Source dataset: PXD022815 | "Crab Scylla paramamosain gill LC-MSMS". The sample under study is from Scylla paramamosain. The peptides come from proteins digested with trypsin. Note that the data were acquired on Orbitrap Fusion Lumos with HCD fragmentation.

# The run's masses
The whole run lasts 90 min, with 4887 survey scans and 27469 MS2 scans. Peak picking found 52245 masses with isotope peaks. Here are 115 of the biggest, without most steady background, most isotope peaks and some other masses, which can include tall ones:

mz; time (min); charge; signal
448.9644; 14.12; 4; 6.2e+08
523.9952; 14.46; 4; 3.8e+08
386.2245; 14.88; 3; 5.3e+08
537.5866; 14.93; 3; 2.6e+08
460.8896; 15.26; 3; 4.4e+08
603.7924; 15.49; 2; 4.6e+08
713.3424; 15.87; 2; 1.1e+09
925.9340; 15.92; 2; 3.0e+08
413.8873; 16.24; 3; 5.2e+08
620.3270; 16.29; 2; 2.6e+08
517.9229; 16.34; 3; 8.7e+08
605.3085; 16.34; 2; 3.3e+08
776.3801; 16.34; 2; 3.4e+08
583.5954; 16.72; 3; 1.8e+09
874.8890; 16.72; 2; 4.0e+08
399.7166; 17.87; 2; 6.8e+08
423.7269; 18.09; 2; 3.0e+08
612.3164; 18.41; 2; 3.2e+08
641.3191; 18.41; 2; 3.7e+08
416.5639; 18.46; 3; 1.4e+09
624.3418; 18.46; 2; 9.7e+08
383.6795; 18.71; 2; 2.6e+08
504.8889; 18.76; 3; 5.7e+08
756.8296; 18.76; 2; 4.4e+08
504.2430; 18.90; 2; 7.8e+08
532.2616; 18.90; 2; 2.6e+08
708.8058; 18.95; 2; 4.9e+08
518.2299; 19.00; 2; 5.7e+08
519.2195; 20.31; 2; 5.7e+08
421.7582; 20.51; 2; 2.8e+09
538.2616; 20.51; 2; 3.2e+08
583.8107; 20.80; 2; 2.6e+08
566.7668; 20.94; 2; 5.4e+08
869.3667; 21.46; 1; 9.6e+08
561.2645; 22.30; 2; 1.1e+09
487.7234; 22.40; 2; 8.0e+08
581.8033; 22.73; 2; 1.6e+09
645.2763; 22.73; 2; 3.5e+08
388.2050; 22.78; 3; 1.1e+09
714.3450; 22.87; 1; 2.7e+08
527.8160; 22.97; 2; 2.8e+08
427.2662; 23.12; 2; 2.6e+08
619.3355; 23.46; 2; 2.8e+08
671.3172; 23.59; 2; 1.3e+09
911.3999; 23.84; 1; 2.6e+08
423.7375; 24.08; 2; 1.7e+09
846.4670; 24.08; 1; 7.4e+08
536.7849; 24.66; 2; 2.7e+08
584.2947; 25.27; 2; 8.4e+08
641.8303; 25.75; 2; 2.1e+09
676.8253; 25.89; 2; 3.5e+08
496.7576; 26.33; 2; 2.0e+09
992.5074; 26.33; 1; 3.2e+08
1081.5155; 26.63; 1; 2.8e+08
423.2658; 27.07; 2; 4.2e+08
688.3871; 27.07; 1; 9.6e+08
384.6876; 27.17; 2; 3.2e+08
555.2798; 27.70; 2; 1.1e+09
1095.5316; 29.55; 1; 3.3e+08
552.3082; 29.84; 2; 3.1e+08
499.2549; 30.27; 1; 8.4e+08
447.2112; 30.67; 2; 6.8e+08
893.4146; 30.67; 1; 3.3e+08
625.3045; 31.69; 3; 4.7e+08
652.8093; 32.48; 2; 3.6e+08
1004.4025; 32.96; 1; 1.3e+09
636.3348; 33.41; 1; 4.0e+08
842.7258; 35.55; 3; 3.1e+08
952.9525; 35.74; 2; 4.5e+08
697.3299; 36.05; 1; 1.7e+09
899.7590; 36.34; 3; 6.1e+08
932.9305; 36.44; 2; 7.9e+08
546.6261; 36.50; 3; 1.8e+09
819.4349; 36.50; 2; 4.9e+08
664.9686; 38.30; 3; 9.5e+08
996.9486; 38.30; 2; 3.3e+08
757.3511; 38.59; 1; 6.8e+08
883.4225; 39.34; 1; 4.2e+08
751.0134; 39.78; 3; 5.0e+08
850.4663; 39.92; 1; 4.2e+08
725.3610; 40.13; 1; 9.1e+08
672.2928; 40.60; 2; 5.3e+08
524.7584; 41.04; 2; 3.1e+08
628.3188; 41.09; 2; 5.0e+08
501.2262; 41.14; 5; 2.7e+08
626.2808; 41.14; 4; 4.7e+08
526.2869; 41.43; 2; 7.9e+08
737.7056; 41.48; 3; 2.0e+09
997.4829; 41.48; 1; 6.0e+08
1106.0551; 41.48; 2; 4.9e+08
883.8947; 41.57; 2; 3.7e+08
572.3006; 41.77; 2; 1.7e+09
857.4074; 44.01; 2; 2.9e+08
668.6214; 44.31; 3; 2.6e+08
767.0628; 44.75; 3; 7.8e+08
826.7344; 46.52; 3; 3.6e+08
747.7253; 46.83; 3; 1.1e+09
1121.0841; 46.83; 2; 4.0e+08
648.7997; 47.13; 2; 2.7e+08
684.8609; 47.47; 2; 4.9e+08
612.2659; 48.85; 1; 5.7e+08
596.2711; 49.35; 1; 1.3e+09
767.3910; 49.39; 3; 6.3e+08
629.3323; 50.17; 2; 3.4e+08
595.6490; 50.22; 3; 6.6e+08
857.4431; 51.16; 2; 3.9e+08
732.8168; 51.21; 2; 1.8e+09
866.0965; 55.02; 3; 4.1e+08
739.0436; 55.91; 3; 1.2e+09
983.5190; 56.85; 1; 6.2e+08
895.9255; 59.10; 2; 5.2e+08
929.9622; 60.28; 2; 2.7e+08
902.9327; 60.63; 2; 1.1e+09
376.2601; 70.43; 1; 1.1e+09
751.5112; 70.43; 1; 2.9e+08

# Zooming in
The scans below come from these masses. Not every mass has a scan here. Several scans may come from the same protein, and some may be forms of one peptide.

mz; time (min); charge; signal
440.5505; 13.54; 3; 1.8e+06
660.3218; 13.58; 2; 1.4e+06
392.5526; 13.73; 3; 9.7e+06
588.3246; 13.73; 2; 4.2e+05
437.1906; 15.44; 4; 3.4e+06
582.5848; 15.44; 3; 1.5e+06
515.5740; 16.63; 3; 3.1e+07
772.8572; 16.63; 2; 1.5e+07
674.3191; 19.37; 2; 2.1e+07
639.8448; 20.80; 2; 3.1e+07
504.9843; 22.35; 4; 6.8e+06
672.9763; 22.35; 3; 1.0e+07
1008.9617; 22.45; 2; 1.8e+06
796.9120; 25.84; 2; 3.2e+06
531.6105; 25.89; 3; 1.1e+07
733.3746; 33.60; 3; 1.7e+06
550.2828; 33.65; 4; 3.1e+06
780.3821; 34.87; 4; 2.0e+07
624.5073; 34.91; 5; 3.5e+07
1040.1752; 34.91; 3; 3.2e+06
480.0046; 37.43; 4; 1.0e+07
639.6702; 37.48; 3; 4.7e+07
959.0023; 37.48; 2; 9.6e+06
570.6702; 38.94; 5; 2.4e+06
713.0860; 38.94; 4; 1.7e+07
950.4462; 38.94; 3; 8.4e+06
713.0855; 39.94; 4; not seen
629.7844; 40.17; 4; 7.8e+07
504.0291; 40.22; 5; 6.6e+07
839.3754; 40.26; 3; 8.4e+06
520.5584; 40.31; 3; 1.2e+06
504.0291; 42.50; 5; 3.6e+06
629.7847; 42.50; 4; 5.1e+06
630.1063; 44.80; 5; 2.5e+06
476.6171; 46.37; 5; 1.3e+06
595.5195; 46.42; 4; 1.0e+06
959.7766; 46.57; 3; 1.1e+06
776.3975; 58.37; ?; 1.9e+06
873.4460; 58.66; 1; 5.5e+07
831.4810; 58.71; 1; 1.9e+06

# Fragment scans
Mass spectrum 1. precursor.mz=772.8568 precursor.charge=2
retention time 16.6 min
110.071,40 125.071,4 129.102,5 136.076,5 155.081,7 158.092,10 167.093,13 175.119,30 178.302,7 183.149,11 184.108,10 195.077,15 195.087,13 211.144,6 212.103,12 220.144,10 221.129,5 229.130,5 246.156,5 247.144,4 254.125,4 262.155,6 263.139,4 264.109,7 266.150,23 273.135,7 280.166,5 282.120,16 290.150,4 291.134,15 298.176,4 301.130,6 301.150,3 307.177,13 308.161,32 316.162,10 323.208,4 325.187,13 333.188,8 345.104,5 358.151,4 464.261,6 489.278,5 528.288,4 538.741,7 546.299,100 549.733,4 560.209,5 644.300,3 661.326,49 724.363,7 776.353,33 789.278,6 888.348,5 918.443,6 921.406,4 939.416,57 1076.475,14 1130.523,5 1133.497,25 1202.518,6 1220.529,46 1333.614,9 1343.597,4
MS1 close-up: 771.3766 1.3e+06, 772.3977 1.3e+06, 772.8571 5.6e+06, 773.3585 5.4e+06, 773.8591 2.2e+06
Likeliest peptide: NPLSGHYDDGGVSAR (very strong, 99%)
Explained peaks: 175.119 is y1, 246.156 is y2, 333.188 is y3, 489.278 is y5, 546.299 is y6, 661.326 is y7, 776.353 is y8, 939.416 is y9, 1076.475 is y10, 538.741 is y10^2, 1133.497 is y11, 1220.529 is y12, 1333.614 is y13, 212.103 is b2, 325.187 is b3, 158.092 is y1-NH3, 229.130 is y2-NH3, 316.162 is y3-NH3, 528.288 is y6-H2O, 644.300 is y7-NH3, 921.406 is y9-H2O, 1202.518 is y12-H2O, 195.077 is b2-NH3, 307.177 is b3-H2O, 308.161 is b3-NH3, 184.108 is a2, 167.093 is int(GH-CO), 183.149 is int(PL-CO), 195.087 is int(GH), 211.144 is int(PL), 264.109 is int(SGH-H2O), 273.135 is int(HY-CO), 280.166 is int(PLS-H2O), 282.120 is int(SGH), 298.176 is int(PLS), 301.130 is int(HY), 301.150 is int(GGVS), 345.104 is int(DDGG), 358.151 is int(GHY), 110.071 is imm. H, 136.076 is imm. Y

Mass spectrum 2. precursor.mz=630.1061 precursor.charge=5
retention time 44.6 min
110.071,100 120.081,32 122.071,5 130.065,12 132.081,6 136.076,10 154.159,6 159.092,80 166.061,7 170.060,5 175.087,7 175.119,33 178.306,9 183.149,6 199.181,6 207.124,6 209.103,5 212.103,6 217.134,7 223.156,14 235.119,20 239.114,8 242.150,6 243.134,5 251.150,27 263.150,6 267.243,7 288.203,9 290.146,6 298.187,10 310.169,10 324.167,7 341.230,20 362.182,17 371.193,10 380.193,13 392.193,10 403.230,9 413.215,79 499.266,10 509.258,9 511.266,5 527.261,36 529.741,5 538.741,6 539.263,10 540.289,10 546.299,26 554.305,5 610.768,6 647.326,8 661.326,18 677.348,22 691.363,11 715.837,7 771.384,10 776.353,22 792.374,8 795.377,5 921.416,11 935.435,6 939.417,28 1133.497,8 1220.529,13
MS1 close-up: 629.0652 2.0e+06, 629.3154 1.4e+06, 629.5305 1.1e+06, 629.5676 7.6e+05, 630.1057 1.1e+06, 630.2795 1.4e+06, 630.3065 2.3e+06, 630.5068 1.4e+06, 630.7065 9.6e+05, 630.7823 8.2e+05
Likeliest peptide: [Formyl]-IRDPHLEQLSHTFNPLSGHYDDGGVSAR (very weak, 35%)
Explained peaks: 175.119 is y1, 546.299 is y6, 661.326 is y7, 776.353 is y8, 939.417 is y9, 538.741 is y10^2, 1133.497 is y11, 1220.529 is y12, 610.768 is y12^2, 715.837 is y14^2, 298.187 is b2, 413.215 is b3, 647.326 is b5, 324.167 is b5^2, 509.258 is b8^2, 529.741 is y10-H2O^2, 207.124 is int(PH-CO), 212.103 is int(NP), 223.156 is int(HL-CO), 235.119 is int(PH), 239.114 is int(HT), 242.150 is int(QL), 243.134 is int(LE), 251.150 is int(HL), 362.182 is int(HLE-H2O), 371.193 is int(LEQ), 380.193 is int(HLE), 110.071 is imm. H, 120.081 is imm. F, 136.076 is imm. Y

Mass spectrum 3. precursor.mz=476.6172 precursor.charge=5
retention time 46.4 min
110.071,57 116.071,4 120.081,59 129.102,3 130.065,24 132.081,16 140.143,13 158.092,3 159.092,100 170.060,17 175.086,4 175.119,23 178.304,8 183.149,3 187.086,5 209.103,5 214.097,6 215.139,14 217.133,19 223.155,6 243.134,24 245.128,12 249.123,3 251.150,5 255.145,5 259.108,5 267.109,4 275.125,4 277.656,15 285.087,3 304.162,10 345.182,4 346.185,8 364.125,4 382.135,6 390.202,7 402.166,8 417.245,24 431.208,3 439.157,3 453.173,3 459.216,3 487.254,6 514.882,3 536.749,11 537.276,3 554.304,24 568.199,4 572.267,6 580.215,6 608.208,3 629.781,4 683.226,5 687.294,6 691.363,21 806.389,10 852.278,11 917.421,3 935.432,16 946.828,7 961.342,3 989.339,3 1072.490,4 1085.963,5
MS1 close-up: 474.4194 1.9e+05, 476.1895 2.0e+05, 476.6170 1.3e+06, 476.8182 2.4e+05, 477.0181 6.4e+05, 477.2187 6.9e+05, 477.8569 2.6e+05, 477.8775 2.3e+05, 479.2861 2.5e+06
Likeliest peptide: LEFPFWWDDAHEDHHIER (very strong, 99%)
Explained peaks: 175.119 is y1, 304.162 is y2, 417.245 is y3, 554.304 is y4, 277.656 is y4^2, 691.363 is y5, 346.185 is y5^2, 806.389 is y6, 935.432 is y7, 1072.490 is y8, 536.749 is y8^2, 572.267 is y9^2, 629.781 is y10^2, 687.294 is y11^2, 243.134 is b2, 390.202 is b3, 487.254 is b4, 158.092 is y1-NH3, 537.276 is y4-NH3, 917.421 is y7-H2O, 459.216 is y7-H2O^2, 215.139 is a2, 209.103 is int(AH), 217.133 is int(FP-CO), 223.155 is int(HI-CO), 245.128 is int(FP), 251.150 is int(HI), 267.109 is int(HE), 275.125 is int(HH), 364.125 is int(HED-H2O), 382.135 is int(HED), 431.208 is int(PFW), 439.157 is int(DDAH), 453.173 is int(DAHE), 110.071 is imm. H, 120.081 is imm. F, 159.092 is imm. W

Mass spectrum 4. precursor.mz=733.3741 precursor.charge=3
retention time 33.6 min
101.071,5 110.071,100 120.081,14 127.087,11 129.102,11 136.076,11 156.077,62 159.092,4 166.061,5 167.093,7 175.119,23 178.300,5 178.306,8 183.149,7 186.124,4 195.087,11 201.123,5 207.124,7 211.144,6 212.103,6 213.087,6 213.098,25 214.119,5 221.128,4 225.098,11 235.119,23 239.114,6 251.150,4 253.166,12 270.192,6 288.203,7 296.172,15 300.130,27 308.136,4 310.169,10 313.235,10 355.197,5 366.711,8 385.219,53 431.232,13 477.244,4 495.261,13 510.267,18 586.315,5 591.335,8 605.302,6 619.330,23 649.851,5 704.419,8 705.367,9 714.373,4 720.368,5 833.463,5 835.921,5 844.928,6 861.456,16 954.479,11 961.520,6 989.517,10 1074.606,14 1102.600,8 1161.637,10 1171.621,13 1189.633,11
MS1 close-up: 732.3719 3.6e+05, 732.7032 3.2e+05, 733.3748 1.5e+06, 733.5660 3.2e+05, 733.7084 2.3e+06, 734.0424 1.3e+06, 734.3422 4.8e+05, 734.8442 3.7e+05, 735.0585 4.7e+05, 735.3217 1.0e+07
Likeliest peptide: IRDPHLEQLSHTFNPLSGH (very strong, 99%)
Explained peaks: 156.077 is y1, 213.098 is y2, 300.130 is y3, 510.267 is y5, 605.302 is y11^2, 270.192 is b2, 385.219 is b3, 619.330 is b5, 310.169 is b5^2, 366.711 is b6^2, 861.456 is b7, 431.232 is b7^2, 989.517 is b8, 495.261 is b8^2, 1102.600 is b9, 1189.633 is b10, 714.373 is b12^2, 844.928 is b14^2, 195.087 is y2-H2O, 253.166 is b2-NH3, 127.087 is b2-NH3^2, 1171.621 is b10-H2O, 586.315 is b10-H2O^2, 705.367 is b12-H2O^2, 835.921 is b14-H2O^2, 591.335 is a5, 833.463 is a7, 961.520 is a8, 1074.606 is a9, 1161.637 is a10, 183.149 is int(PL-CO), 201.123 is int(LS), 207.124 is int(PH-CO), 211.144 is int(PL), 212.103 is int(NP), 213.087 is int(DP), 225.098 is int(SH), 235.119 is int(PH), 239.114 is int(HT), 251.150 is int(HL), 355.197 is int(PLSG), 477.244 is int(PHLE), 101.071 is imm. Q, 110.071 is imm. H, 120.081 is imm. F

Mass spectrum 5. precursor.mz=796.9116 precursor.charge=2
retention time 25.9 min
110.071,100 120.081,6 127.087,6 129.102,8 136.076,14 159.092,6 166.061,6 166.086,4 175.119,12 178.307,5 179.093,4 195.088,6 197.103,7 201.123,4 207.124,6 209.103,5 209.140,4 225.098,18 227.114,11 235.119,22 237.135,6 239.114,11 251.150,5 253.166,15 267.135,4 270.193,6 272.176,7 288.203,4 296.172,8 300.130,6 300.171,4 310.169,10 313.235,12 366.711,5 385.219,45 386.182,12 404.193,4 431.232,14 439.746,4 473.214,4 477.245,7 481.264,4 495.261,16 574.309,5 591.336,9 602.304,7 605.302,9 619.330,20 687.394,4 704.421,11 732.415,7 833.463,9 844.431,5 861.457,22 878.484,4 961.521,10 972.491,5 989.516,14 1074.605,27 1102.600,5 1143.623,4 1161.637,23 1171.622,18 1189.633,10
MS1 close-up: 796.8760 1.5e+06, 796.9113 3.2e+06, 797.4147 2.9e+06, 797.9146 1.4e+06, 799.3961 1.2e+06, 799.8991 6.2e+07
Relative to scan 4, this peptide measures about 605.29 Da lighter. Recurring here: that scan's b5, b6^2, b7, b7^2, b8, b8^2, b9 and b10.
Likeliest peptide: IRDPHLEQLSHTF (very strong, 99%)
Explained peaks: 166.086 is y1, 267.135 is y2, 404.193 is y3, 270.193 is b2, 385.219 is b3, 619.330 is b5, 732.415 is b6, 366.711 is b6^2, 861.457 is b7, 431.232 is b7^2, 989.516 is b8, 495.261 is b8^2, 1102.600 is b9, 1189.633 is b10, 386.182 is y3-H2O, 473.214 is y4-H2O, 253.166 is b2-NH3, 602.304 is b5-NH3, 844.431 is b7-NH3, 972.491 is b8-NH3, 1171.622 is b10-H2O, 591.336 is a5, 704.421 is a6, 833.463 is a7, 961.521 is a8, 1074.605 is a9, 1161.637 is a10, 197.103 is int(SH-CO), 201.123 is int(LS), 207.124 is int(PH-CO), 225.098 is int(SH), 235.119 is int(PH), 239.114 is int(HT), 251.150 is int(HL), 477.245 is int(PHLE), 605.302 is int(PHLEQ), 110.071 is imm. H, 120.081 is imm. F

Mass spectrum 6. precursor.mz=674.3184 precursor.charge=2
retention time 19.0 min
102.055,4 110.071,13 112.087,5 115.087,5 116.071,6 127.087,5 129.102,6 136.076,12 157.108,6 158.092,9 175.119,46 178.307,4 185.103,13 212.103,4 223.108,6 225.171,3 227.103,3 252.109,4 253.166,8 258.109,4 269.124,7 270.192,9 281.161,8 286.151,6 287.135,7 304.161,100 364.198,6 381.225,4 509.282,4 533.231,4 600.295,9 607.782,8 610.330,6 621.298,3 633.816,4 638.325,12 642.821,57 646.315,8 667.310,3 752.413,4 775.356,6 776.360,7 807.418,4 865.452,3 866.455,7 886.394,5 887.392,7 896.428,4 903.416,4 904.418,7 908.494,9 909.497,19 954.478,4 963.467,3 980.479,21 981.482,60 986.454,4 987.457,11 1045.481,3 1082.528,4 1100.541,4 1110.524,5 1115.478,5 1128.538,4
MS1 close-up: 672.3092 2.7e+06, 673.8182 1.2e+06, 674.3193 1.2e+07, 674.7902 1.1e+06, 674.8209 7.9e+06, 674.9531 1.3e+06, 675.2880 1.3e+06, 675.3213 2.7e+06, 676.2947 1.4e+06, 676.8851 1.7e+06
Likeliest peptide: [Formyl]-RLM[Oxidation]QELNDER (strong, 90%)
Explained peaks: 175.119 is y1, 304.161 is y2, 533.231 is y4, 646.315 is y5, 775.356 is y6, 903.416 is y7, 185.103 is b1, 158.092 is y1-NH3, 286.151 is y2-H2O, 287.135 is y2-NH3, 886.394 is y7-NH3, 986.454 is y8-CH4SO, 281.161 is b2-NH3, 381.225 is b3-CH4SO, 509.282 is b4-CH4SO, 638.325 is b5-CH4SO, 865.452 is b7-CH4SO, 980.479 is b8-CH4SO, 157.108 is a1, 270.192 is a2, 102.055 is imm. E, 112.087 is imm. R-NH3

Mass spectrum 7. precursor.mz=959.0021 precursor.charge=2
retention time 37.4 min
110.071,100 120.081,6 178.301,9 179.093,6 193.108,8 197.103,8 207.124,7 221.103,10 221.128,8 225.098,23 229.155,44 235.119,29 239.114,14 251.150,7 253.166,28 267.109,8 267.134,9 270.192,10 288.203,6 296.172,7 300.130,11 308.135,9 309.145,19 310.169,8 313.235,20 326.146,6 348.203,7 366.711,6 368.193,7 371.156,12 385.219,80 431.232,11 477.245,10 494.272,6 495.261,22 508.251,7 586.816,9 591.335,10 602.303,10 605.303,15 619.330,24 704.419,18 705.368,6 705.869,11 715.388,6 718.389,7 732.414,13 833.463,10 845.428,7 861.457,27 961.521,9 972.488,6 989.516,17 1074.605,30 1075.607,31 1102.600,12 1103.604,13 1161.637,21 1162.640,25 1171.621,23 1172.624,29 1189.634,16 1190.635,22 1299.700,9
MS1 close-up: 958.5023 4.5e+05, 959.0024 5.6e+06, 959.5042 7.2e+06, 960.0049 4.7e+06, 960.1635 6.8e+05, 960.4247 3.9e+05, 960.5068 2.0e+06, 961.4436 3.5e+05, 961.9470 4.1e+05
Against scan 4, the neutral mass is about 281.11 Da lighter. The peaks in common include scan 4's b2, b3, b5, b7, b8, b8^2, b9 and b10. Moved by the same mass: scan 4's y5 to 229.155 (y2 here).
Likeliest peptide: IRDPHLEQLSHTFNPL (very strong, 99%)
Explained peaks: 229.155 is y2, 270.192 is b2, 385.219 is b3, 619.330 is b5, 732.414 is b6, 861.457 is b7, 989.516 is b8, 495.261 is b8^2, 1102.600 is b9, 1189.634 is b10, 253.166 is b2-NH3, 368.193 is b3-NH3, 602.303 is b5-NH3, 715.388 is b6-NH3, 972.488 is b8-NH3, 1171.621 is b10-H2O, 705.368 is b12-H2O^2, 591.335 is a5, 704.419 is a6, 833.463 is a7, 961.521 is a8, 1074.605 is a9, 1161.637 is a10, 197.103 is int(SH-CO), 207.124 is int(PH-CO), 221.103 is int(HT-H2O), 225.098 is int(SH), 235.119 is int(PH), 239.114 is int(HT), 251.150 is int(HL), 308.135 is int(SHT-H2O), 326.146 is int(SHT), 348.203 is int(PHL), 477.245 is int(PHLE), 508.251 is int(HLEQ), 605.303 is int(PHLEQ), 718.389 is int(PHLEQL), 110.071 is imm. H, 120.081 is imm. F, 1075.607 is a9 isotope, 1103.604 is b9 isotope, 1162.640 is a10 isotope, 1172.624 is b10-H2O isotope, 1190.635 is b10 isotope

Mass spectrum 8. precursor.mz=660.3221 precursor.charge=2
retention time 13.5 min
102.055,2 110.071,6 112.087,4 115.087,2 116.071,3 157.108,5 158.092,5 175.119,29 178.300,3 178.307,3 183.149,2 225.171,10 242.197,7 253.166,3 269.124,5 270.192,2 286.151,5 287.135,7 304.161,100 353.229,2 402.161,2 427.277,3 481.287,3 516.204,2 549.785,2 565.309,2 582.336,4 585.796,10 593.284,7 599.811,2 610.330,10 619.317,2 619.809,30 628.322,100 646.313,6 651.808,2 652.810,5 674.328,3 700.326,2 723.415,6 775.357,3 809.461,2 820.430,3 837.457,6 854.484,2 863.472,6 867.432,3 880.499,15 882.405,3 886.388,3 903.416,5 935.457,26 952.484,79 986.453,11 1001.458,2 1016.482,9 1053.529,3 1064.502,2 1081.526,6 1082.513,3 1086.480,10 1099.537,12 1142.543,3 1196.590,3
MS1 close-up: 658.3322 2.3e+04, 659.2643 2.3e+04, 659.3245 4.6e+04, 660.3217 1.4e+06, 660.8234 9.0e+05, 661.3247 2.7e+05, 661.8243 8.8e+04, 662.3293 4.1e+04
Against scan 6, the neutral mass is about 27.99 Da lighter. The peaks in common include that scan's y1, y2, y5, y6 and y7.
Likeliest peptide: RLM[Oxidation]QELNDER (very strong, 99%)
Explained peaks: 175.119 is y1, 304.161 is y2, 646.313 is y5, 775.357 is y6, 903.416 is y7, 270.192 is b2, 674.328 is b5, 1016.482 is b8, 157.108 is y1-H2O, 158.092 is y1-NH3, 286.151 is y2-H2O, 287.135 is y2-NH3, 402.161 is y3-NH3, 516.204 is y4-NH3, 886.388 is y7-NH3, 986.453 is y8-CH4SO, 1099.537 is y9-CH4SO, 253.166 is b2-NH3, 353.229 is b3-CH4SO, 481.287 is b4-CH4SO, 610.330 is b5-CH4SO, 723.415 is b6-CH4SO, 837.457 is b7-CH4SO, 952.484 is b8-CH4SO, 1081.526 is b9-CH4SO, 242.197 is a2, 628.322 is p-CH4SO^2, 651.808 is p-NH3^2, 102.055 is imm. E, 112.087 is imm. R-NH3

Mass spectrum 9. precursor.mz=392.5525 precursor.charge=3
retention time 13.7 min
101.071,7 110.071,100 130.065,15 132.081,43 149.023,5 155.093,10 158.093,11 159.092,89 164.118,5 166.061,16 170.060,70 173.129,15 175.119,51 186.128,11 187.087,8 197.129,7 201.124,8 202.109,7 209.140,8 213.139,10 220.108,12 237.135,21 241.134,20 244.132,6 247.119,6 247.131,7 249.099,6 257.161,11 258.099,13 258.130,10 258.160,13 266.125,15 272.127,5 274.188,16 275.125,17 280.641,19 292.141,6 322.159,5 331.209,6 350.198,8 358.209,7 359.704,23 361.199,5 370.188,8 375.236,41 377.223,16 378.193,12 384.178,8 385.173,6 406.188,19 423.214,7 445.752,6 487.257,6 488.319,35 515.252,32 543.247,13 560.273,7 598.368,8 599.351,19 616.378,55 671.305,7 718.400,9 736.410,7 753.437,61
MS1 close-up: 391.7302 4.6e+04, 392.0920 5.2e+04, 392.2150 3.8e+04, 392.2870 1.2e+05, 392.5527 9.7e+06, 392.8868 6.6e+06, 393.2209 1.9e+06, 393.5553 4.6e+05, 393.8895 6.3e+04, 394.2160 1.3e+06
Likeliest peptide: WVHHQLTVR (very strong, 99%)
Explained peaks: 175.119 is y1, 274.188 is y2, 375.236 is y3, 488.319 is y4, 616.378 is y5, 753.437 is y6, 377.223 is y6^2, 445.752 is y7^2, 423.214 is b3, 560.273 is b4, 280.641 is b4^2, 158.093 is y1-NH3, 257.161 is y2-NH3, 358.209 is y3-NH3, 598.368 is y5-H2O, 599.351 is y5-NH3, 736.410 is y6-NH3, 671.305 is b5-NH3, 258.160 is a2, 173.129 is int(TV-CO), 201.124 is int(TV), 209.140 is int(VH-CO), 237.135 is int(VH), 247.131 is int(HH-CO), 266.125 is int(HQ), 275.125 is int(HH), 101.071 is imm. Q, 110.071 is imm. H, 159.092 is imm. W

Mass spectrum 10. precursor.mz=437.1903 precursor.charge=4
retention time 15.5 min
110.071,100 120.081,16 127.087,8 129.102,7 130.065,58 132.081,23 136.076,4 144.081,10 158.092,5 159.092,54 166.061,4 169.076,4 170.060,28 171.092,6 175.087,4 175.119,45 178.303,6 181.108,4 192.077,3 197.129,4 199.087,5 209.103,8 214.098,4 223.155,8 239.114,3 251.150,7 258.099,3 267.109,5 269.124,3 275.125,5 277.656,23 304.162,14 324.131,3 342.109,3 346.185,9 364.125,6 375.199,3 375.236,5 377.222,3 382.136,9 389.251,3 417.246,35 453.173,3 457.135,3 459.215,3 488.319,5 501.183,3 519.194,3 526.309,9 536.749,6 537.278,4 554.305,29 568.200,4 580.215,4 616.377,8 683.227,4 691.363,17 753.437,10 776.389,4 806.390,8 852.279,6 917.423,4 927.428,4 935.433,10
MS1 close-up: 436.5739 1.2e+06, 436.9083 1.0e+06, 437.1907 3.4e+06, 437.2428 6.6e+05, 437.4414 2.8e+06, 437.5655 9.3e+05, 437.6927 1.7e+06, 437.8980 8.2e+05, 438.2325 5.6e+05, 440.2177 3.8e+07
Compared with scan 3, the neutral mass is about 633.32 Da lighter. The peaks in common include scan 3's y3, y4, y4^2, y5, y5^2, y6, y7 and y8^2.
Likeliest peptide: WWDDAHEDHHIER (very strong, 99%)
Explained peaks: 175.119 is y1, 304.162 is y2, 417.246 is y3, 554.305 is y4, 277.656 is y4^2, 691.363 is y5, 346.185 is y5^2, 806.390 is y6, 935.433 is y7, 536.749 is y8^2, 158.092 is y1-NH3, 537.278 is y4-NH3, 917.423 is y7-H2O, 459.215 is y7-H2O^2, 519.194 is b8-H2O^2, 181.108 is int(AH-CO), 209.103 is int(AH), 223.155 is int(HI-CO), 239.114 is int(HE-CO), 251.150 is int(HI), 267.109 is int(HE), 275.125 is int(HH), 324.131 is int(DAH), 364.125 is int(HED-H2O), 382.136 is int(HED), 453.173 is int(DAHE), 110.071 is imm. H, 159.092 is imm. W

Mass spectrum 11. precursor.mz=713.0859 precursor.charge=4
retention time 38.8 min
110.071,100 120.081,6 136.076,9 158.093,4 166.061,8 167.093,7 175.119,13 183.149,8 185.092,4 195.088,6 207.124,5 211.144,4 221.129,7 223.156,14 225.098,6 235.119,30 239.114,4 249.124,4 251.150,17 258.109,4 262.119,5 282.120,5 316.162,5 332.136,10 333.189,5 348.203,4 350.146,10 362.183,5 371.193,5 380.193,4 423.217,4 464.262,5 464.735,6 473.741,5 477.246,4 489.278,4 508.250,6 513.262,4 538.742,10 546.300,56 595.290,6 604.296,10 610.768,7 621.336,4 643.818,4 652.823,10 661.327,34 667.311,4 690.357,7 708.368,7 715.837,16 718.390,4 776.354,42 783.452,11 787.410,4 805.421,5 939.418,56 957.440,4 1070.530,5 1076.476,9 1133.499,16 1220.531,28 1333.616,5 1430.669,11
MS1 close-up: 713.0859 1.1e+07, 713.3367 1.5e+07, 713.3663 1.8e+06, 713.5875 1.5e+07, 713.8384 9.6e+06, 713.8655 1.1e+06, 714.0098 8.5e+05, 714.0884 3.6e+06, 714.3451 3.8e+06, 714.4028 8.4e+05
Against scan 1, this peptide measures about 1304.62 Da heavier. Recurring here: that scan's y7, y8, y9, y10, y10^2, y11, y12 and y13.
Likeliest peptide: DPHLEQLSHTFNPLSGHYDDGGVSAR (very strong, 99%)
Explained peaks: 175.119 is y1, 333.189 is y3, 489.278 is y5, 546.300 is y6, 661.327 is y7, 776.354 is y8, 939.418 is y9, 1076.476 is y10, 538.742 is y10^2, 1133.499 is y11, 1220.531 is y12, 610.768 is y12^2, 1333.616 is y13, 667.311 is y13^2, 1430.669 is y14, 715.837 is y14^2, 350.146 is b3, 158.093 is y1-NH3, 316.162 is y3-NH3, 332.136 is b3-H2O, 185.092 is a2, 167.093 is int(GH-CO), 183.149 is int(PL-CO), 195.088 is int(GH), 207.124 is int(PH-CO), 211.144 is int(PL), 221.129 is int(TF-CO), 223.156 is int(HL-CO), 225.098 is int(SH), 235.119 is int(PH), 239.114 is int(HT), 249.124 is int(TF), 251.150 is int(HL), 258.109 is int(EQ), 262.119 is int(FN), 282.120 is int(SGH), 348.203 is int(PHL), 362.183 is int(HLE-H2O), 371.193 is int(LEQ), 380.193 is int(HLE), 477.246 is int(PHLE), 508.250 is int(HLEQ), 718.390 is int(PHLEQL), 110.071 is imm. H, 120.081 is imm. F, 136.076 is imm. Y

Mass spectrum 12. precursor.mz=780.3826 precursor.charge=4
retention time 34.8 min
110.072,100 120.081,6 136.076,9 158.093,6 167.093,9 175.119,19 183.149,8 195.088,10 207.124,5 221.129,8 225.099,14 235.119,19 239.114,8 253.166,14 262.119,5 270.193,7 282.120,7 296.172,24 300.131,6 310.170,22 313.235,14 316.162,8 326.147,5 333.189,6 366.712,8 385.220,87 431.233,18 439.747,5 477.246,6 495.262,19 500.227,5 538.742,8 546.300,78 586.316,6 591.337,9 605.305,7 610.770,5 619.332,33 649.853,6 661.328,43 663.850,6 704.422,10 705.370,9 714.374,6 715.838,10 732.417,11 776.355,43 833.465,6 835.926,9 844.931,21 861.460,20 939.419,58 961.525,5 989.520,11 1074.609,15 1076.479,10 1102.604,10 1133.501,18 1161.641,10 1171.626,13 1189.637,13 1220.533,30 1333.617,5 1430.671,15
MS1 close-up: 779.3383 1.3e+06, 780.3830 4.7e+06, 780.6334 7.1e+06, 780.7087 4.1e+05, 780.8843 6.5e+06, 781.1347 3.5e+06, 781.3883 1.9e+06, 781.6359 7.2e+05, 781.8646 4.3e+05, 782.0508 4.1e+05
Compared with scan 11, this peptide measures about 269.19 Da heavier. Recurring here: that scan's y10, y10^2, y11, y12, y12^2, y13, y14 and y14^2. Moved by the same mass: that scan's b3 to 619.332 (b5 here).
Likeliest peptide: IRDPHLEQLSHTFNPLSGHYDDGGVSAR (very strong, 99%)
Explained peaks: 175.119 is y1, 333.189 is y3, 546.300 is y6, 661.328 is y7, 776.355 is y8, 939.419 is y9, 1076.479 is y10, 538.742 is y10^2, 1133.501 is y11, 1220.533 is y12, 610.770 is y12^2, 1333.617 is y13, 1430.671 is y14, 715.838 is y14^2, 270.193 is b2, 385.220 is b3, 619.332 is b5, 310.170 is b5^2, 732.417 is b6, 366.712 is b6^2, 861.460 is b7, 431.233 is b7^2, 989.520 is b8, 495.262 is b8^2, 1102.604 is b9, 1189.637 is b10, 663.850 is b11^2, 714.374 is b12^2, 844.931 is b14^2, 158.093 is y1-NH3, 316.162 is y3-NH3, 253.166 is b2-NH3, 1171.626 is b10-H2O, 586.316 is b10-H2O^2, 705.370 is b12-H2O^2, 835.926 is b14-H2O^2, 591.337 is a5, 704.422 is a6, 833.465 is a7, 961.525 is a8, 1074.609 is a9, 1161.641 is a10, 167.093 is int(GH-CO), 195.088 is int(GH), 207.124 is int(PH-CO), 225.099 is int(SH), 235.119 is int(PH), 239.114 is int(HT), 262.119 is int(FN), 282.120 is int(SGH), 326.147 is int(SHT), 477.246 is int(PHLE), 500.227 is int(HTFN), 605.305 is int(PHLEQ), 110.072 is imm. H, 120.081 is imm. F, 136.076 is imm. Y

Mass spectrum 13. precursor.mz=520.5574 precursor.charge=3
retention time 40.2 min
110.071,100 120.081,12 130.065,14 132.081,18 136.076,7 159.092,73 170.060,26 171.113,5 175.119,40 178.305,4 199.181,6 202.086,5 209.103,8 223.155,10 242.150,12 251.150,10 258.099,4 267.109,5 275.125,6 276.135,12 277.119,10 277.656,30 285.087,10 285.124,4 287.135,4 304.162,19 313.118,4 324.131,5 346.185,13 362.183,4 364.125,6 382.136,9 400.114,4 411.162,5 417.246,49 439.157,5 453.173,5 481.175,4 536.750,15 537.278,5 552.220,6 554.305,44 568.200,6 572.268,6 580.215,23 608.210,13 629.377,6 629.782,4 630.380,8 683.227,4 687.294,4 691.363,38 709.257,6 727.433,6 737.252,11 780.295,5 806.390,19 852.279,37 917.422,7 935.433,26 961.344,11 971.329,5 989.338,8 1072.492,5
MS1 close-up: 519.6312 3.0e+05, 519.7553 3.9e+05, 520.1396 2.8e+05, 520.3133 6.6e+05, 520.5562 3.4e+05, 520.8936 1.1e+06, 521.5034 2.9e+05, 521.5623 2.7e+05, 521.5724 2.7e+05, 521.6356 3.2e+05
Compared with scan 10, the neutral mass is about 186.08 Da lighter. Recurring here: scan 10's y3, y4, y4^2, y5, y5^2, y6, y7 and y8^2.
Likeliest peptide: WDDAHEDHHIER (very strong, 99%)
Explained peaks: 175.119 is y1, 304.162 is y2, 417.246 is y3, 554.305 is y4, 277.656 is y4^2, 691.363 is y5, 346.185 is y5^2, 806.390 is y6, 935.433 is y7, 1072.492 is y8, 536.750 is y8^2, 572.268 is y9^2, 629.782 is y10^2, 687.294 is y11^2, 313.118 is b5^2, 287.135 is y2-NH3, 537.278 is y4-NH3, 917.422 is y7-H2O, 209.103 is int(AH), 223.155 is int(HI-CO), 251.150 is int(HI), 267.109 is int(HE), 275.125 is int(HH), 324.131 is int(DAH), 364.125 is int(HED-H2O), 382.136 is int(HED), 439.157 is int(DDAH), 453.173 is int(DAHE), 110.071 is imm. H, 159.092 is imm. W

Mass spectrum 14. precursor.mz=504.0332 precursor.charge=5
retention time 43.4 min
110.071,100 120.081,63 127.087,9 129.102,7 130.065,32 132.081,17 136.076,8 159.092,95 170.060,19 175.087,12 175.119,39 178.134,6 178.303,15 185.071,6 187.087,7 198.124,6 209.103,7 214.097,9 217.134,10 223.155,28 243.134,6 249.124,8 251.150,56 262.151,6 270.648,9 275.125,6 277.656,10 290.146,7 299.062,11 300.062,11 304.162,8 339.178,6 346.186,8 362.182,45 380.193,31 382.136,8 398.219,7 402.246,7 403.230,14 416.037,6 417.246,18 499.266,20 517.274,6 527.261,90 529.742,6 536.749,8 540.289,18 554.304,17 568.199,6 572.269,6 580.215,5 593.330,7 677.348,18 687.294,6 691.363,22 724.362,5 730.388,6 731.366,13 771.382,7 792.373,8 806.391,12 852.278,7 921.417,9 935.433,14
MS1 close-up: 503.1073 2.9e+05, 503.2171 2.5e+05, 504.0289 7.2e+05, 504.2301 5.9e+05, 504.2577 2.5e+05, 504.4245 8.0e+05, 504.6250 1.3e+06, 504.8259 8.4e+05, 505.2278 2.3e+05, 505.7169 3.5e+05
Relative to scan 3, the neutral mass is about 137.08 Da heavier. Recurring here: that scan's y3, y4, y4^2, y5, y5^2, y6, y7 and y8^2.
Likeliest peptide: HLEFPFWWDDAHEDHHIER (strong, 90%)
Explained peaks: 175.119 is y1, 304.162 is y2, 417.246 is y3, 554.304 is y4, 277.656 is y4^2, 691.363 is y5, 346.186 is y5^2, 806.391 is y6, 935.433 is y7, 536.749 is y8^2, 251.150 is b2, 380.193 is b3, 527.261 is b4, 771.382 is b6, 572.269 is b8^2, 362.182 is b3-H2O, 223.155 is a2, 499.266 is a4, 209.103 is int(AH), 243.134 is int(LE), 275.125 is int(HH), 382.136 is int(HED), 110.071 is imm. H, 120.081 is imm. F, 159.092 is imm. W

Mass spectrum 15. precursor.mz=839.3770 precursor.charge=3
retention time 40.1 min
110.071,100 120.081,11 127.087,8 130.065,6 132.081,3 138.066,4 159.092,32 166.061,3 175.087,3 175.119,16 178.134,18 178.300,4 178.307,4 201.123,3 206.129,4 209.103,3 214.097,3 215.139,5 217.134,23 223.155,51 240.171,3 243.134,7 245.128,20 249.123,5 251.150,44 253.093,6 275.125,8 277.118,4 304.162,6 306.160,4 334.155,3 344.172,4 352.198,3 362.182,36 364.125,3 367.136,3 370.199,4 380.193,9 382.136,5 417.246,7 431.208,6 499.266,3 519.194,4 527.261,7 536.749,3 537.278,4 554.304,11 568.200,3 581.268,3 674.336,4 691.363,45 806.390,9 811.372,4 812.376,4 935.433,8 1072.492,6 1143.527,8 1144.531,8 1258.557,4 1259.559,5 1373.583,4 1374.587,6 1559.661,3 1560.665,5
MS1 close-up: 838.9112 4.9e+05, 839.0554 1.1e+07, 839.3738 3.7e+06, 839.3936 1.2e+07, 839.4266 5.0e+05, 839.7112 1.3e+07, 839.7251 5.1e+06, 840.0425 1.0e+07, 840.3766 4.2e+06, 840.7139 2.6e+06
Same neutral mass as scan 14, at another charge, but 3 min earlier. Recurring here: scan 14's y1, y2, y3, y4, y5, y6, y7 and y8^2.
Likeliest peptide: HLEFPFWWDDAHEDHHIER (very strong, 99%)
Explained peaks: 175.119 is y1, 304.162 is y2, 417.246 is y3, 554.304 is y4, 691.363 is y5, 806.390 is y6, 935.433 is y7, 1072.492 is y8, 536.749 is y8^2, 1559.661 is y12, 251.150 is b2, 380.193 is b3, 527.261 is b4, 1258.557 is b9, 1373.583 is b10, 537.278 is y4-NH3, 674.336 is y5-NH3, 362.182 is b3-H2O, 223.155 is a2, 352.198 is a3, 499.266 is a4, 209.103 is int(AH), 215.139 is int(LE-CO), 217.134 is int(FP-CO), 243.134 is int(LE), 245.128 is int(FP), 249.123 is int(EF-CO), 253.093 is int(DH), 275.125 is int(HH), 277.118 is int(EF), 306.160 is int(FW-CO), 334.155 is int(FW), 364.125 is int(HED-H2O), 382.136 is int(HED), 431.208 is int(PFW), 519.194 is int(HEDH), 110.071 is imm. H, 120.081 is imm. F, 159.092 is imm. W, 1259.559 is b9 isotope, 1374.587 is b10 isotope, 1560.665 is y12 isotope

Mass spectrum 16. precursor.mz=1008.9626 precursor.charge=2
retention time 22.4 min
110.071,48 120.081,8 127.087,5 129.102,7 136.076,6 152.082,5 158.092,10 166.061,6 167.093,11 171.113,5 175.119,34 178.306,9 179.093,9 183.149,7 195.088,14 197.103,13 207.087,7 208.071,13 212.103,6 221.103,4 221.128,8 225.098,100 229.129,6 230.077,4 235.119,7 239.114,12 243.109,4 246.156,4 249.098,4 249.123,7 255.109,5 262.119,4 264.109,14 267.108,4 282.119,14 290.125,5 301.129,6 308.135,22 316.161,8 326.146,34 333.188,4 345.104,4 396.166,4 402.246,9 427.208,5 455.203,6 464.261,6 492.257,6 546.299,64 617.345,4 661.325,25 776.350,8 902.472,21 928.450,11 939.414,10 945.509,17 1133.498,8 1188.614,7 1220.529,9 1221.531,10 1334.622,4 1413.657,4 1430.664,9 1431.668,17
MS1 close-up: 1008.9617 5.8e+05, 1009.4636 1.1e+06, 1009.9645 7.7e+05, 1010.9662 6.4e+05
Against scan 1, this peptide measures about 472.21 Da heavier. The peaks in common include that scan's y2, y3, y6, y7, y8, y9, y11 and y12.
Likeliest peptide: SHTFNPLSGHYDDGGVSAR (very strong, 99%)
Explained peaks: 175.119 is y1, 246.156 is y2, 333.188 is y3, 546.299 is y6, 661.325 is y7, 776.350 is y8, 939.414 is y9, 1133.498 is y11, 1220.529 is y12, 1430.664 is y14, 225.098 is b2, 326.146 is b3, 158.092 is y1-NH3, 229.129 is y2-NH3, 316.161 is y3-NH3, 207.087 is b2-H2O, 308.135 is b3-H2O, 455.203 is b4-H2O, 197.103 is a2, 167.093 is int(GH-CO), 195.088 is int(GH), 212.103 is int(NP), 221.103 is int(HT-H2O), 221.128 is int(TF-CO), 230.077 is int(DGG), 239.114 is int(HT), 249.123 is int(TF), 262.119 is int(FN), 264.109 is int(SGH-H2O), 282.119 is int(SGH), 301.129 is int(HY), 345.104 is int(DDGG), 492.257 is int(PLSGH), 110.071 is imm. H, 120.081 is imm. F, 136.076 is imm. Y, 1221.531 is y12 isotope

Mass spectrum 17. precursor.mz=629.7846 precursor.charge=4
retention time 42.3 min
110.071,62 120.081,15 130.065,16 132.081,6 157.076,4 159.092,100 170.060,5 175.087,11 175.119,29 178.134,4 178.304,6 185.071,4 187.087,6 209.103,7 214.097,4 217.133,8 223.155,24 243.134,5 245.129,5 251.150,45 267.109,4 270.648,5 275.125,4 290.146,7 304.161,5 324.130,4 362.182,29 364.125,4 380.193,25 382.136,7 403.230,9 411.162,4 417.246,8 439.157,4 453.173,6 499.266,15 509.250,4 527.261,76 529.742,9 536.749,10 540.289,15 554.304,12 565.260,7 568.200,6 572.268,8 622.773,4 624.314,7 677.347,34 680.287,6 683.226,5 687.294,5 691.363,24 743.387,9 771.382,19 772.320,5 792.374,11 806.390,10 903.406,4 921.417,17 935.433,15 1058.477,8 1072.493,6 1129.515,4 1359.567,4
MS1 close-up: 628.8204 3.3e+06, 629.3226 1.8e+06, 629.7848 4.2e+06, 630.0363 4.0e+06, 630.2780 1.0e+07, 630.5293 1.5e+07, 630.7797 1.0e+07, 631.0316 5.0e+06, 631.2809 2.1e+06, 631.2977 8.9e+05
The same neutral mass as scan 15, in a different charge state, but 2 min later. Shared peaks include scan 15's y2, y3, y4, y5, y6, y7, y8 and y8^2.
Likeliest peptide: HLEFPFWWDDAHEDHHIER (very strong, 99%)
Explained peaks: 175.119 is y1, 304.161 is y2, 417.246 is y3, 554.304 is y4, 691.363 is y5, 806.390 is y6, 935.433 is y7, 1072.493 is y8, 536.749 is y8^2, 251.150 is b2, 380.193 is b3, 527.261 is b4, 624.314 is b5, 771.382 is b6, 572.268 is b8^2, 687.294 is b10^2, 362.182 is b3-H2O, 509.250 is b4-H2O, 223.155 is a2, 499.266 is a4, 743.387 is a6, 209.103 is int(AH), 217.133 is int(FP-CO), 243.134 is int(LE), 245.129 is int(FP), 267.109 is int(HE), 275.125 is int(HH), 324.130 is int(DAH), 364.125 is int(HED-H2O), 382.136 is int(HED), 439.157 is int(DDAH), 453.173 is int(DAHE), 110.071 is imm. H, 120.081 is imm. F, 159.092 is imm. W

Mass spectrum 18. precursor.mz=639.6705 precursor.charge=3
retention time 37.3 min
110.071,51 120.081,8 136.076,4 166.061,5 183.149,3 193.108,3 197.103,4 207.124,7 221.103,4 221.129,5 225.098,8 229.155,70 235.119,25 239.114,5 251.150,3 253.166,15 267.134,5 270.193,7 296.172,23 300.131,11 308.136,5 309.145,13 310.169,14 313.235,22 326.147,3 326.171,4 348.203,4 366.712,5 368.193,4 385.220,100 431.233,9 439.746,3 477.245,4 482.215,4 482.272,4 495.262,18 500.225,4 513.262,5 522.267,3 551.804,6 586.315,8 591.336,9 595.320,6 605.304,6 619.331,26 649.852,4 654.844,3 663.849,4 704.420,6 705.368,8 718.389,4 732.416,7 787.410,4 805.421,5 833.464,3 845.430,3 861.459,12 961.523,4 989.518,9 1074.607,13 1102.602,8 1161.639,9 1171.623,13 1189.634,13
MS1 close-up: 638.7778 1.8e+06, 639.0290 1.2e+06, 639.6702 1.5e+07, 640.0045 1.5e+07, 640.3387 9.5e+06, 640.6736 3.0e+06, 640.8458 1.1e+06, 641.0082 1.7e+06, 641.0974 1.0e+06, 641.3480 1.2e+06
Same neutral mass as scan 7, at another charge and at about the same time. Shared peaks include scan 7's b5, b6, b7, b8, b8^2, b9, b10 and y2.
Likeliest peptide: IRDPHLEQLSHTFNPL (very strong, 99%)
Explained peaks: 229.155 is y2, 270.193 is b2, 385.220 is b3, 482.272 is b4, 619.331 is b5, 310.169 is b5^2, 732.416 is b6, 366.712 is b6^2, 861.459 is b7, 431.233 is b7^2, 989.518 is b8, 495.262 is b8^2, 1102.602 is b9, 551.804 is b9^2, 1189.634 is b10, 595.320 is b10^2, 663.849 is b11^2, 326.171 is y3-NH3, 253.166 is b2-NH3, 368.193 is b3-NH3, 1171.623 is b10-H2O, 586.315 is b10-H2O^2, 654.844 is b11-H2O^2, 705.368 is b12-H2O^2, 591.336 is a5, 704.420 is a6, 833.464 is a7, 961.523 is a8, 1074.607 is a9, 1161.639 is a10, 197.103 is int(SH-CO), 207.124 is int(PH-CO), 221.103 is int(HT-H2O), 225.098 is int(SH), 235.119 is int(PH), 239.114 is int(HT), 251.150 is int(HL), 308.136 is int(SHT-H2O), 326.147 is int(SHT), 348.203 is int(PHL), 477.245 is int(PHLE), 500.225 is int(HTFN), 605.304 is int(PHLEQ), 718.389 is int(PHLEQL), 110.071 is imm. H, 120.081 is imm. F

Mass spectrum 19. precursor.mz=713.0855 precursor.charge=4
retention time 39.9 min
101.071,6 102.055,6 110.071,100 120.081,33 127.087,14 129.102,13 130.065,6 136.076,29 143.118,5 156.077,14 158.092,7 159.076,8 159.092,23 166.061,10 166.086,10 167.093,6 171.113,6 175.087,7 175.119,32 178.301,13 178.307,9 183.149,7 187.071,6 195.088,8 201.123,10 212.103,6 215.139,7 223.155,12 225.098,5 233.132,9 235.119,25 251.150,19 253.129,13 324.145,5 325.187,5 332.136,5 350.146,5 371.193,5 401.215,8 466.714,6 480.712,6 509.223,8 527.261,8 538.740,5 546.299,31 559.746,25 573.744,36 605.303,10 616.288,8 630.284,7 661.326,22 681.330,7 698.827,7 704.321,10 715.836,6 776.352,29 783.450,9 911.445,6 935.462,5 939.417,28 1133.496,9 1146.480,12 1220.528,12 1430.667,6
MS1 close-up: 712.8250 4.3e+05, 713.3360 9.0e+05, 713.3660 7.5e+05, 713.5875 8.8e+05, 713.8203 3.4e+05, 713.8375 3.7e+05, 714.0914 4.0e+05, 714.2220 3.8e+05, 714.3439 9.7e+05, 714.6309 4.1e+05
Same precursor as scan 11. Recurring here: scan 11's y7, y8, y9, y10^2, y11, y12, y14 and y14^2.
Likeliest peptide: DPHLEQLSHTFNPLSGHYDDGGVSAR (strong, 90%)
Explained peaks: 175.119 is y1, 546.299 is y6, 661.326 is y7, 776.352 is y8, 939.417 is y9, 538.740 is y10^2, 1133.496 is y11, 1220.528 is y12, 1430.667 is y14, 715.836 is y14^2, 350.146 is b3, 158.092 is y1-NH3, 332.136 is b3-H2O, 159.076 is int(SA), 167.093 is int(GH-CO), 195.088 is int(GH), 201.123 is int(LS), 212.103 is int(NP), 223.155 is int(HL-CO), 225.098 is int(SH), 235.119 is int(PH), 251.150 is int(HL), 325.187 is int(NPL), 371.193 is int(LEQ), 605.303 is int(PHLEQ), 101.071 is imm. Q, 102.055 is imm. E, 110.071 is imm. H, 120.081 is imm. F, 136.076 is imm. Y

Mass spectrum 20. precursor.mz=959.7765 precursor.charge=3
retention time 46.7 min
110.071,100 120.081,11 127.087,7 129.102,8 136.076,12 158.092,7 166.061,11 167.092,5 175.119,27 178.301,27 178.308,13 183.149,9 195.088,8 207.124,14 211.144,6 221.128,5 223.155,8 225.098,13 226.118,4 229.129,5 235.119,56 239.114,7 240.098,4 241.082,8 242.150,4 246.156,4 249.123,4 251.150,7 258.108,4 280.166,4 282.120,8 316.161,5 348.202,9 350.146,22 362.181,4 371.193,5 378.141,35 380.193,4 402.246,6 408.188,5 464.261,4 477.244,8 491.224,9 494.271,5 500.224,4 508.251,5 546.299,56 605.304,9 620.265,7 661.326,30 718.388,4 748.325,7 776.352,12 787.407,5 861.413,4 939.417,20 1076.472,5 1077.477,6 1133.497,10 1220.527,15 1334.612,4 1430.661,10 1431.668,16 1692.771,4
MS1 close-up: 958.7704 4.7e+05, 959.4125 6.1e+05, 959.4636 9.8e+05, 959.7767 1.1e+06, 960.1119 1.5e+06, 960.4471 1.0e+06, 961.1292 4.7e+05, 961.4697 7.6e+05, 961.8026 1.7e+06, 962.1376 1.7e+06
Relative to scan 11, this peptide measures about 27.99 Da heavier. Shared peaks include that scan's y6, y7, y8, y9, y10, y11, y12 and y14. Moved by the same mass: scan 11's b3 to 378.141.
Likeliest peptide: [Formyl]-DPHLEQLSHTFNPLSGHYDDGGVSAR (strong, 85%)
Explained peaks: 175.119 is y1, 246.156 is y2, 546.299 is y6, 661.326 is y7, 776.352 is y8, 939.417 is y9, 1076.472 is y10, 1133.497 is y11, 1220.527 is y12, 1430.661 is y14, 241.082 is b2, 378.141 is b3, 491.224 is b4, 620.265 is b5, 748.325 is b6, 861.413 is b7, 158.092 is y1-NH3, 229.129 is y2-NH3, 316.161 is y3-NH3, 350.146 is a3, 167.092 is int(GH-CO), 183.149 is int(PL-CO), 195.088 is int(GH), 207.124 is int(PH-CO), 211.144 is int(PL), 221.128 is int(TF-CO), 223.155 is int(HL-CO), 225.098 is int(SH), 235.119 is int(PH), 239.114 is int(HT), 240.098 is int(EQ-H2O), 242.150 is int(QL), 249.123 is int(TF), 251.150 is int(HL), 258.108 is int(EQ), 282.120 is int(SGH), 348.202 is int(PHL), 362.181 is int(HLE-H2O), 371.193 is int(LEQ), 380.193 is int(HLE), 477.244 is int(PHLE), 500.224 is int(HTFN), 508.251 is int(HLEQ), 605.304 is int(PHLEQ), 718.388 is int(PHLEQL), 110.071 is imm. H, 120.081 is imm. F, 136.076 is imm. Y, 1077.477 is y10 isotope, 1431.668 is y14 isotope

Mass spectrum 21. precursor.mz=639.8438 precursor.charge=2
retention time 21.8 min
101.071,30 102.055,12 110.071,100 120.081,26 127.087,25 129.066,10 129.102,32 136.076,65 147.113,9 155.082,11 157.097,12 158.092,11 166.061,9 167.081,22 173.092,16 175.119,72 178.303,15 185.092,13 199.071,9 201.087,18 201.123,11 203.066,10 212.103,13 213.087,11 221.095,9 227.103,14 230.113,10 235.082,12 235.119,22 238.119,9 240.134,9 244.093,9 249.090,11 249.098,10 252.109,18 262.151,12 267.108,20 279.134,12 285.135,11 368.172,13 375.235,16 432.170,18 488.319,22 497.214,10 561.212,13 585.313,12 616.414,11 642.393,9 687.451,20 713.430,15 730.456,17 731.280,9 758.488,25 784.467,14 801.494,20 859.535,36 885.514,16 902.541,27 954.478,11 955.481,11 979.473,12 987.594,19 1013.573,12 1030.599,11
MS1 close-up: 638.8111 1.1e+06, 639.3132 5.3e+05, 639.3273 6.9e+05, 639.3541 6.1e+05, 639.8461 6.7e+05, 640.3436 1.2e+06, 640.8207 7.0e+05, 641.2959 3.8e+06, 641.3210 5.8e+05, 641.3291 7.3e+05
Likeliest peptide: M[Oxidation]TQTAAK[Carbamyl]ILSR (weak, 60%)
Explained peaks: 175.119 is y1, 262.151 is y2, 375.235 is y3, 488.319 is y4, 730.456 is y6, 801.494 is y7, 902.541 is y8, 1030.599 is y9, 249.090 is b2, 158.092 is y1-NH3, 642.393 is y5-NH3, 713.430 is y6-NH3, 784.467 is y7-NH3, 885.514 is y8-NH3, 1013.573 is y9-NH3, 185.092 is b2-CH4SO, 221.095 is a2, 101.071 is imm. Q

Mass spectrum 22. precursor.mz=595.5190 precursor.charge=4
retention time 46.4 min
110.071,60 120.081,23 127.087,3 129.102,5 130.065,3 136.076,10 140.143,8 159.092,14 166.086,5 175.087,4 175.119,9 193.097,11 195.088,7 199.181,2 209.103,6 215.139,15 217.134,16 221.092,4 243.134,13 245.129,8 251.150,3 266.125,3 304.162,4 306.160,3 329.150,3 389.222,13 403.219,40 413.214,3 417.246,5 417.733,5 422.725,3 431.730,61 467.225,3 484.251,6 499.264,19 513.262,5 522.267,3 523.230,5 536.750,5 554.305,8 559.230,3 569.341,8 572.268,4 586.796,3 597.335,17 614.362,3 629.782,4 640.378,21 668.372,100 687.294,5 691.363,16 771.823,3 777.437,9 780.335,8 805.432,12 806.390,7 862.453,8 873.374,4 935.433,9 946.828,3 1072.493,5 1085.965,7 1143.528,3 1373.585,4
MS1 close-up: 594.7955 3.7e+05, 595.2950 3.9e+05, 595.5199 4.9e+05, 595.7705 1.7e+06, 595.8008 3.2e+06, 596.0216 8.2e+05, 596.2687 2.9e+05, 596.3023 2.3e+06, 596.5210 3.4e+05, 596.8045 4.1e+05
Same neutral mass as scan 3, in a different charge state and at about the same time. Shared peaks include scan 3's y5, y6, y7, y8, y8^2, y9^2, y10^2 and y11^2.
Likeliest peptide: LEFPFWWDDAHEDHHIER (very strong, 99%)
Explained peaks: 175.119 is y1, 304.162 is y2, 417.246 is y3, 554.305 is y4, 691.363 is y5, 806.390 is y6, 935.433 is y7, 1072.493 is y8, 536.750 is y8^2, 1143.528 is y9, 572.268 is y9^2, 629.782 is y10^2, 1373.585 is y11, 687.294 is y11^2, 780.335 is y12^2, 873.374 is y13^2, 243.134 is b2, 771.823 is y12-NH3^2, 215.139 is a2, 110.071 is imm. H, 120.081 is imm. F, 159.092 is imm. W

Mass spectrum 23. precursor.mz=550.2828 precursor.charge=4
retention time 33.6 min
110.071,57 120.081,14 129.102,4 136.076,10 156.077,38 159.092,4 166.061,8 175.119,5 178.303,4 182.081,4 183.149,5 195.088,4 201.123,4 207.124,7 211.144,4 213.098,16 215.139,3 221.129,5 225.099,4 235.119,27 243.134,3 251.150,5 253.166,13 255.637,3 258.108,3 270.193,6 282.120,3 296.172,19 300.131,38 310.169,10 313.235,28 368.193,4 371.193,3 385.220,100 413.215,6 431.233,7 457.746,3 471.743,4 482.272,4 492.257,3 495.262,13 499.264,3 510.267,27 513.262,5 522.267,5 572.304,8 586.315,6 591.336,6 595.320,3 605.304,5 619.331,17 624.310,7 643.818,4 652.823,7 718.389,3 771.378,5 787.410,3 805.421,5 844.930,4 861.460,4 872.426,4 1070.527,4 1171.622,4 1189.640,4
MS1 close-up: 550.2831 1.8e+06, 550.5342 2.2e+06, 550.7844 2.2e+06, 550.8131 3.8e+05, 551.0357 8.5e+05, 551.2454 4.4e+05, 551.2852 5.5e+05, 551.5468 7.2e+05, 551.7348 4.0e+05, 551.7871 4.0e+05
Same neutral mass as scan 4, in a different charge state and at about the same time. Recurring here: scan 4's b8^2, b10, b14^2, y1, y2, y3, y5 and y11^2.
Likeliest peptide: IRDPHLEQLSHTFNPLSGH (very strong, 99%)
Explained peaks: 156.077 is y1, 213.098 is y2, 300.131 is y3, 413.215 is y4, 510.267 is y5, 255.637 is y5^2, 624.310 is y6, 771.378 is y7, 872.426 is y8, 605.304 is y11^2, 270.193 is b2, 385.220 is b3, 482.272 is b4, 619.331 is b5, 310.169 is b5^2, 861.460 is b7, 431.233 is b7^2, 495.262 is b8^2, 1189.640 is b10, 595.320 is b10^2, 844.930 is b14^2, 195.088 is y2-H2O, 282.120 is y3-H2O, 492.257 is y5-H2O, 253.166 is b2-NH3, 368.193 is b3-NH3, 1171.622 is b10-H2O, 586.315 is b10-H2O^2, 591.336 is a5, 183.149 is int(PL-CO), 201.123 is int(LS), 207.124 is int(PH-CO), 211.144 is int(PL), 215.139 is int(LE-CO), 225.099 is int(SH), 235.119 is int(PH), 243.134 is int(LE), 251.150 is int(HL), 258.108 is int(EQ), 371.193 is int(LEQ), 718.389 is int(PHLEQL), 110.071 is imm. H, 120.081 is imm. F

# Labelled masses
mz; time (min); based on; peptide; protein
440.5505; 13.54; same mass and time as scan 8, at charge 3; RLM[Oxidation]QELNDER; Tyrosinase copper-binding domain-containing protein (A0AAW0T582)
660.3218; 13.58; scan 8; RLM[Oxidation]QELNDER; Tyrosinase copper-binding domain-containing protein (A0AAW0T582)
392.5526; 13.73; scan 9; WVHHQLTVR; Tyrosinase copper-binding domain-containing protein (A0AAW0T582)
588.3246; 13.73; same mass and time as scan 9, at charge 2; WVHHQLTVR; Tyrosinase copper-binding domain-containing protein (A0AAW0T582)
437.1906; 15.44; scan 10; WWDDAHEDHHIER; Tyrosinase copper-binding domain-containing protein (A0AAW0T582)
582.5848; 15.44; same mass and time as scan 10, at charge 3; WWDDAHEDHHIER; Tyrosinase copper-binding domain-containing protein (A0AAW0T582)
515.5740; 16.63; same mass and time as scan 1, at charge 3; NPLSGHYDDGGVSAR; Tyrosinase copper-binding domain-containing protein (A0AAW0T582)
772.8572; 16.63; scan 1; NPLSGHYDDGGVSAR; Tyrosinase copper-binding domain-containing protein (A0AAW0T582)
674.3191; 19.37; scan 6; [Formyl]-RLM[Oxidation]QELNDER; Tyrosinase copper-binding domain-containing protein (A0AAW0T582)
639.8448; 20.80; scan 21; M[Oxidation]TQTAAK[Carbamyl]ILSR (uncertain); Tyrosinase copper-binding domain-containing protein (A0AAW0T582), if the peptide is right
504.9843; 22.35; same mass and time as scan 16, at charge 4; SHTFNPLSGHYDDGGVSAR; Tyrosinase copper-binding domain-containing protein (A0AAW0T582)
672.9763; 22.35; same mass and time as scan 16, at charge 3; SHTFNPLSGHYDDGGVSAR; Tyrosinase copper-binding domain-containing protein (A0AAW0T582)
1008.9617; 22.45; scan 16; SHTFNPLSGHYDDGGVSAR; Tyrosinase copper-binding domain-containing protein (A0AAW0T582)
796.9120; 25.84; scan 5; IRDPHLEQLSHTF; Tyrosinase copper-binding domain-containing protein (A0AAW0T582)
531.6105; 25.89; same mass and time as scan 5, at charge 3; IRDPHLEQLSHTF; Tyrosinase copper-binding domain-containing protein (A0AAW0T582)
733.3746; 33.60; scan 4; IRDPHLEQLSHTFNPLSGH; Tyrosinase copper-binding domain-containing protein (A0AAW0T582)
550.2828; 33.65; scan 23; IRDPHLEQLSHTFNPLSGH; Tyrosinase copper-binding domain-containing protein (A0AAW0T582)
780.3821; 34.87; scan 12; IRDPHLEQLSHTFNPLSGHYDDGGVSAR; Tyrosinase copper-binding domain-containing protein (A0AAW0T582)
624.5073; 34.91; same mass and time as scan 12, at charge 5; IRDPHLEQLSHTFNPLSGHYDDGGVSAR; Tyrosinase copper-binding domain-containing protein (A0AAW0T582)
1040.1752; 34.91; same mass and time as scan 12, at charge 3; IRDPHLEQLSHTFNPLSGHYDDGGVSAR; Tyrosinase copper-binding domain-containing protein (A0AAW0T582)
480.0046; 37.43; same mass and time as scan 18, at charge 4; IRDPHLEQLSHTFNPL; Tyrosinase copper-binding domain-containing protein (A0AAW0T582)
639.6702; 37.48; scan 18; IRDPHLEQLSHTFNPL; Tyrosinase copper-binding domain-containing protein (A0AAW0T582)
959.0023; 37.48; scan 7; IRDPHLEQLSHTFNPL; Tyrosinase copper-binding domain-containing protein (A0AAW0T582)
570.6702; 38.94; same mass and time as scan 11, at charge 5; DPHLEQLSHTFNPLSGHYDDGGVSAR; Tyrosinase copper-binding domain-containing protein (A0AAW0T582)
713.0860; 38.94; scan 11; DPHLEQLSHTFNPLSGHYDDGGVSAR; Tyrosinase copper-binding domain-containing protein (A0AAW0T582)
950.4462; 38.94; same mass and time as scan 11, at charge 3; DPHLEQLSHTFNPLSGHYDDGGVSAR; Tyrosinase copper-binding domain-containing protein (A0AAW0T582)
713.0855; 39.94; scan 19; DPHLEQLSHTFNPLSGHYDDGGVSAR; Tyrosinase copper-binding domain-containing protein (A0AAW0T582)
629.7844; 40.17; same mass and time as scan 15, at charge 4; HLEFPFWWDDAHEDHHIER; Tyrosinase copper-binding domain-containing protein (A0AAW0T582)
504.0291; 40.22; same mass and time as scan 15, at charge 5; HLEFPFWWDDAHEDHHIER; Tyrosinase copper-binding domain-containing protein (A0AAW0T582)
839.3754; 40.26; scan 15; HLEFPFWWDDAHEDHHIER; Tyrosinase copper-binding domain-containing protein (A0AAW0T582)
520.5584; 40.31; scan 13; WDDAHEDHHIER; Tyrosinase copper-binding domain-containing protein (A0AAW0T582)
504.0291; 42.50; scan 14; HLEFPFWWDDAHEDHHIER; Tyrosinase copper-binding domain-containing protein (A0AAW0T582)
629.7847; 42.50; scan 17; HLEFPFWWDDAHEDHHIER; Tyrosinase copper-binding domain-containing protein (A0AAW0T582)
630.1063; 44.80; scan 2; [Formyl]-IRDPHLEQLSHTFNPLSGHYDDGGVSAR (only a guess); Tyrosinase copper-binding domain-containing protein (A0AAW0T582), if the peptide is right
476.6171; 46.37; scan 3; LEFPFWWDDAHEDHHIER; Tyrosinase copper-binding domain-containing protein (A0AAW0T582)
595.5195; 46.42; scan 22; LEFPFWWDDAHEDHHIER; Tyrosinase copper-binding domain-containing protein (A0AAW0T582)
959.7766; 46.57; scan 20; [Formyl]-DPHLEQLSHTFNPLSGHYDDGGVSAR; Tyrosinase copper-binding domain-containing protein (A0AAW0T582)
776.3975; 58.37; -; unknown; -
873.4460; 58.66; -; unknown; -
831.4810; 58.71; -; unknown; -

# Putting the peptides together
- Scans 1, 3, 4, 5, 6, 7, 8, 9, 10, 11, 12, 13, 14, 15, 16, 17, 18, 19, 20, 22 and 23: 13 peptides of Tyrosinase copper-binding domain-containing protein (O3P69_015363, A0AAW0T582). These scans cover residues 49-86, 220-238 and 245-253 of its 676 residues. Scans 2 and 21 may belong here too.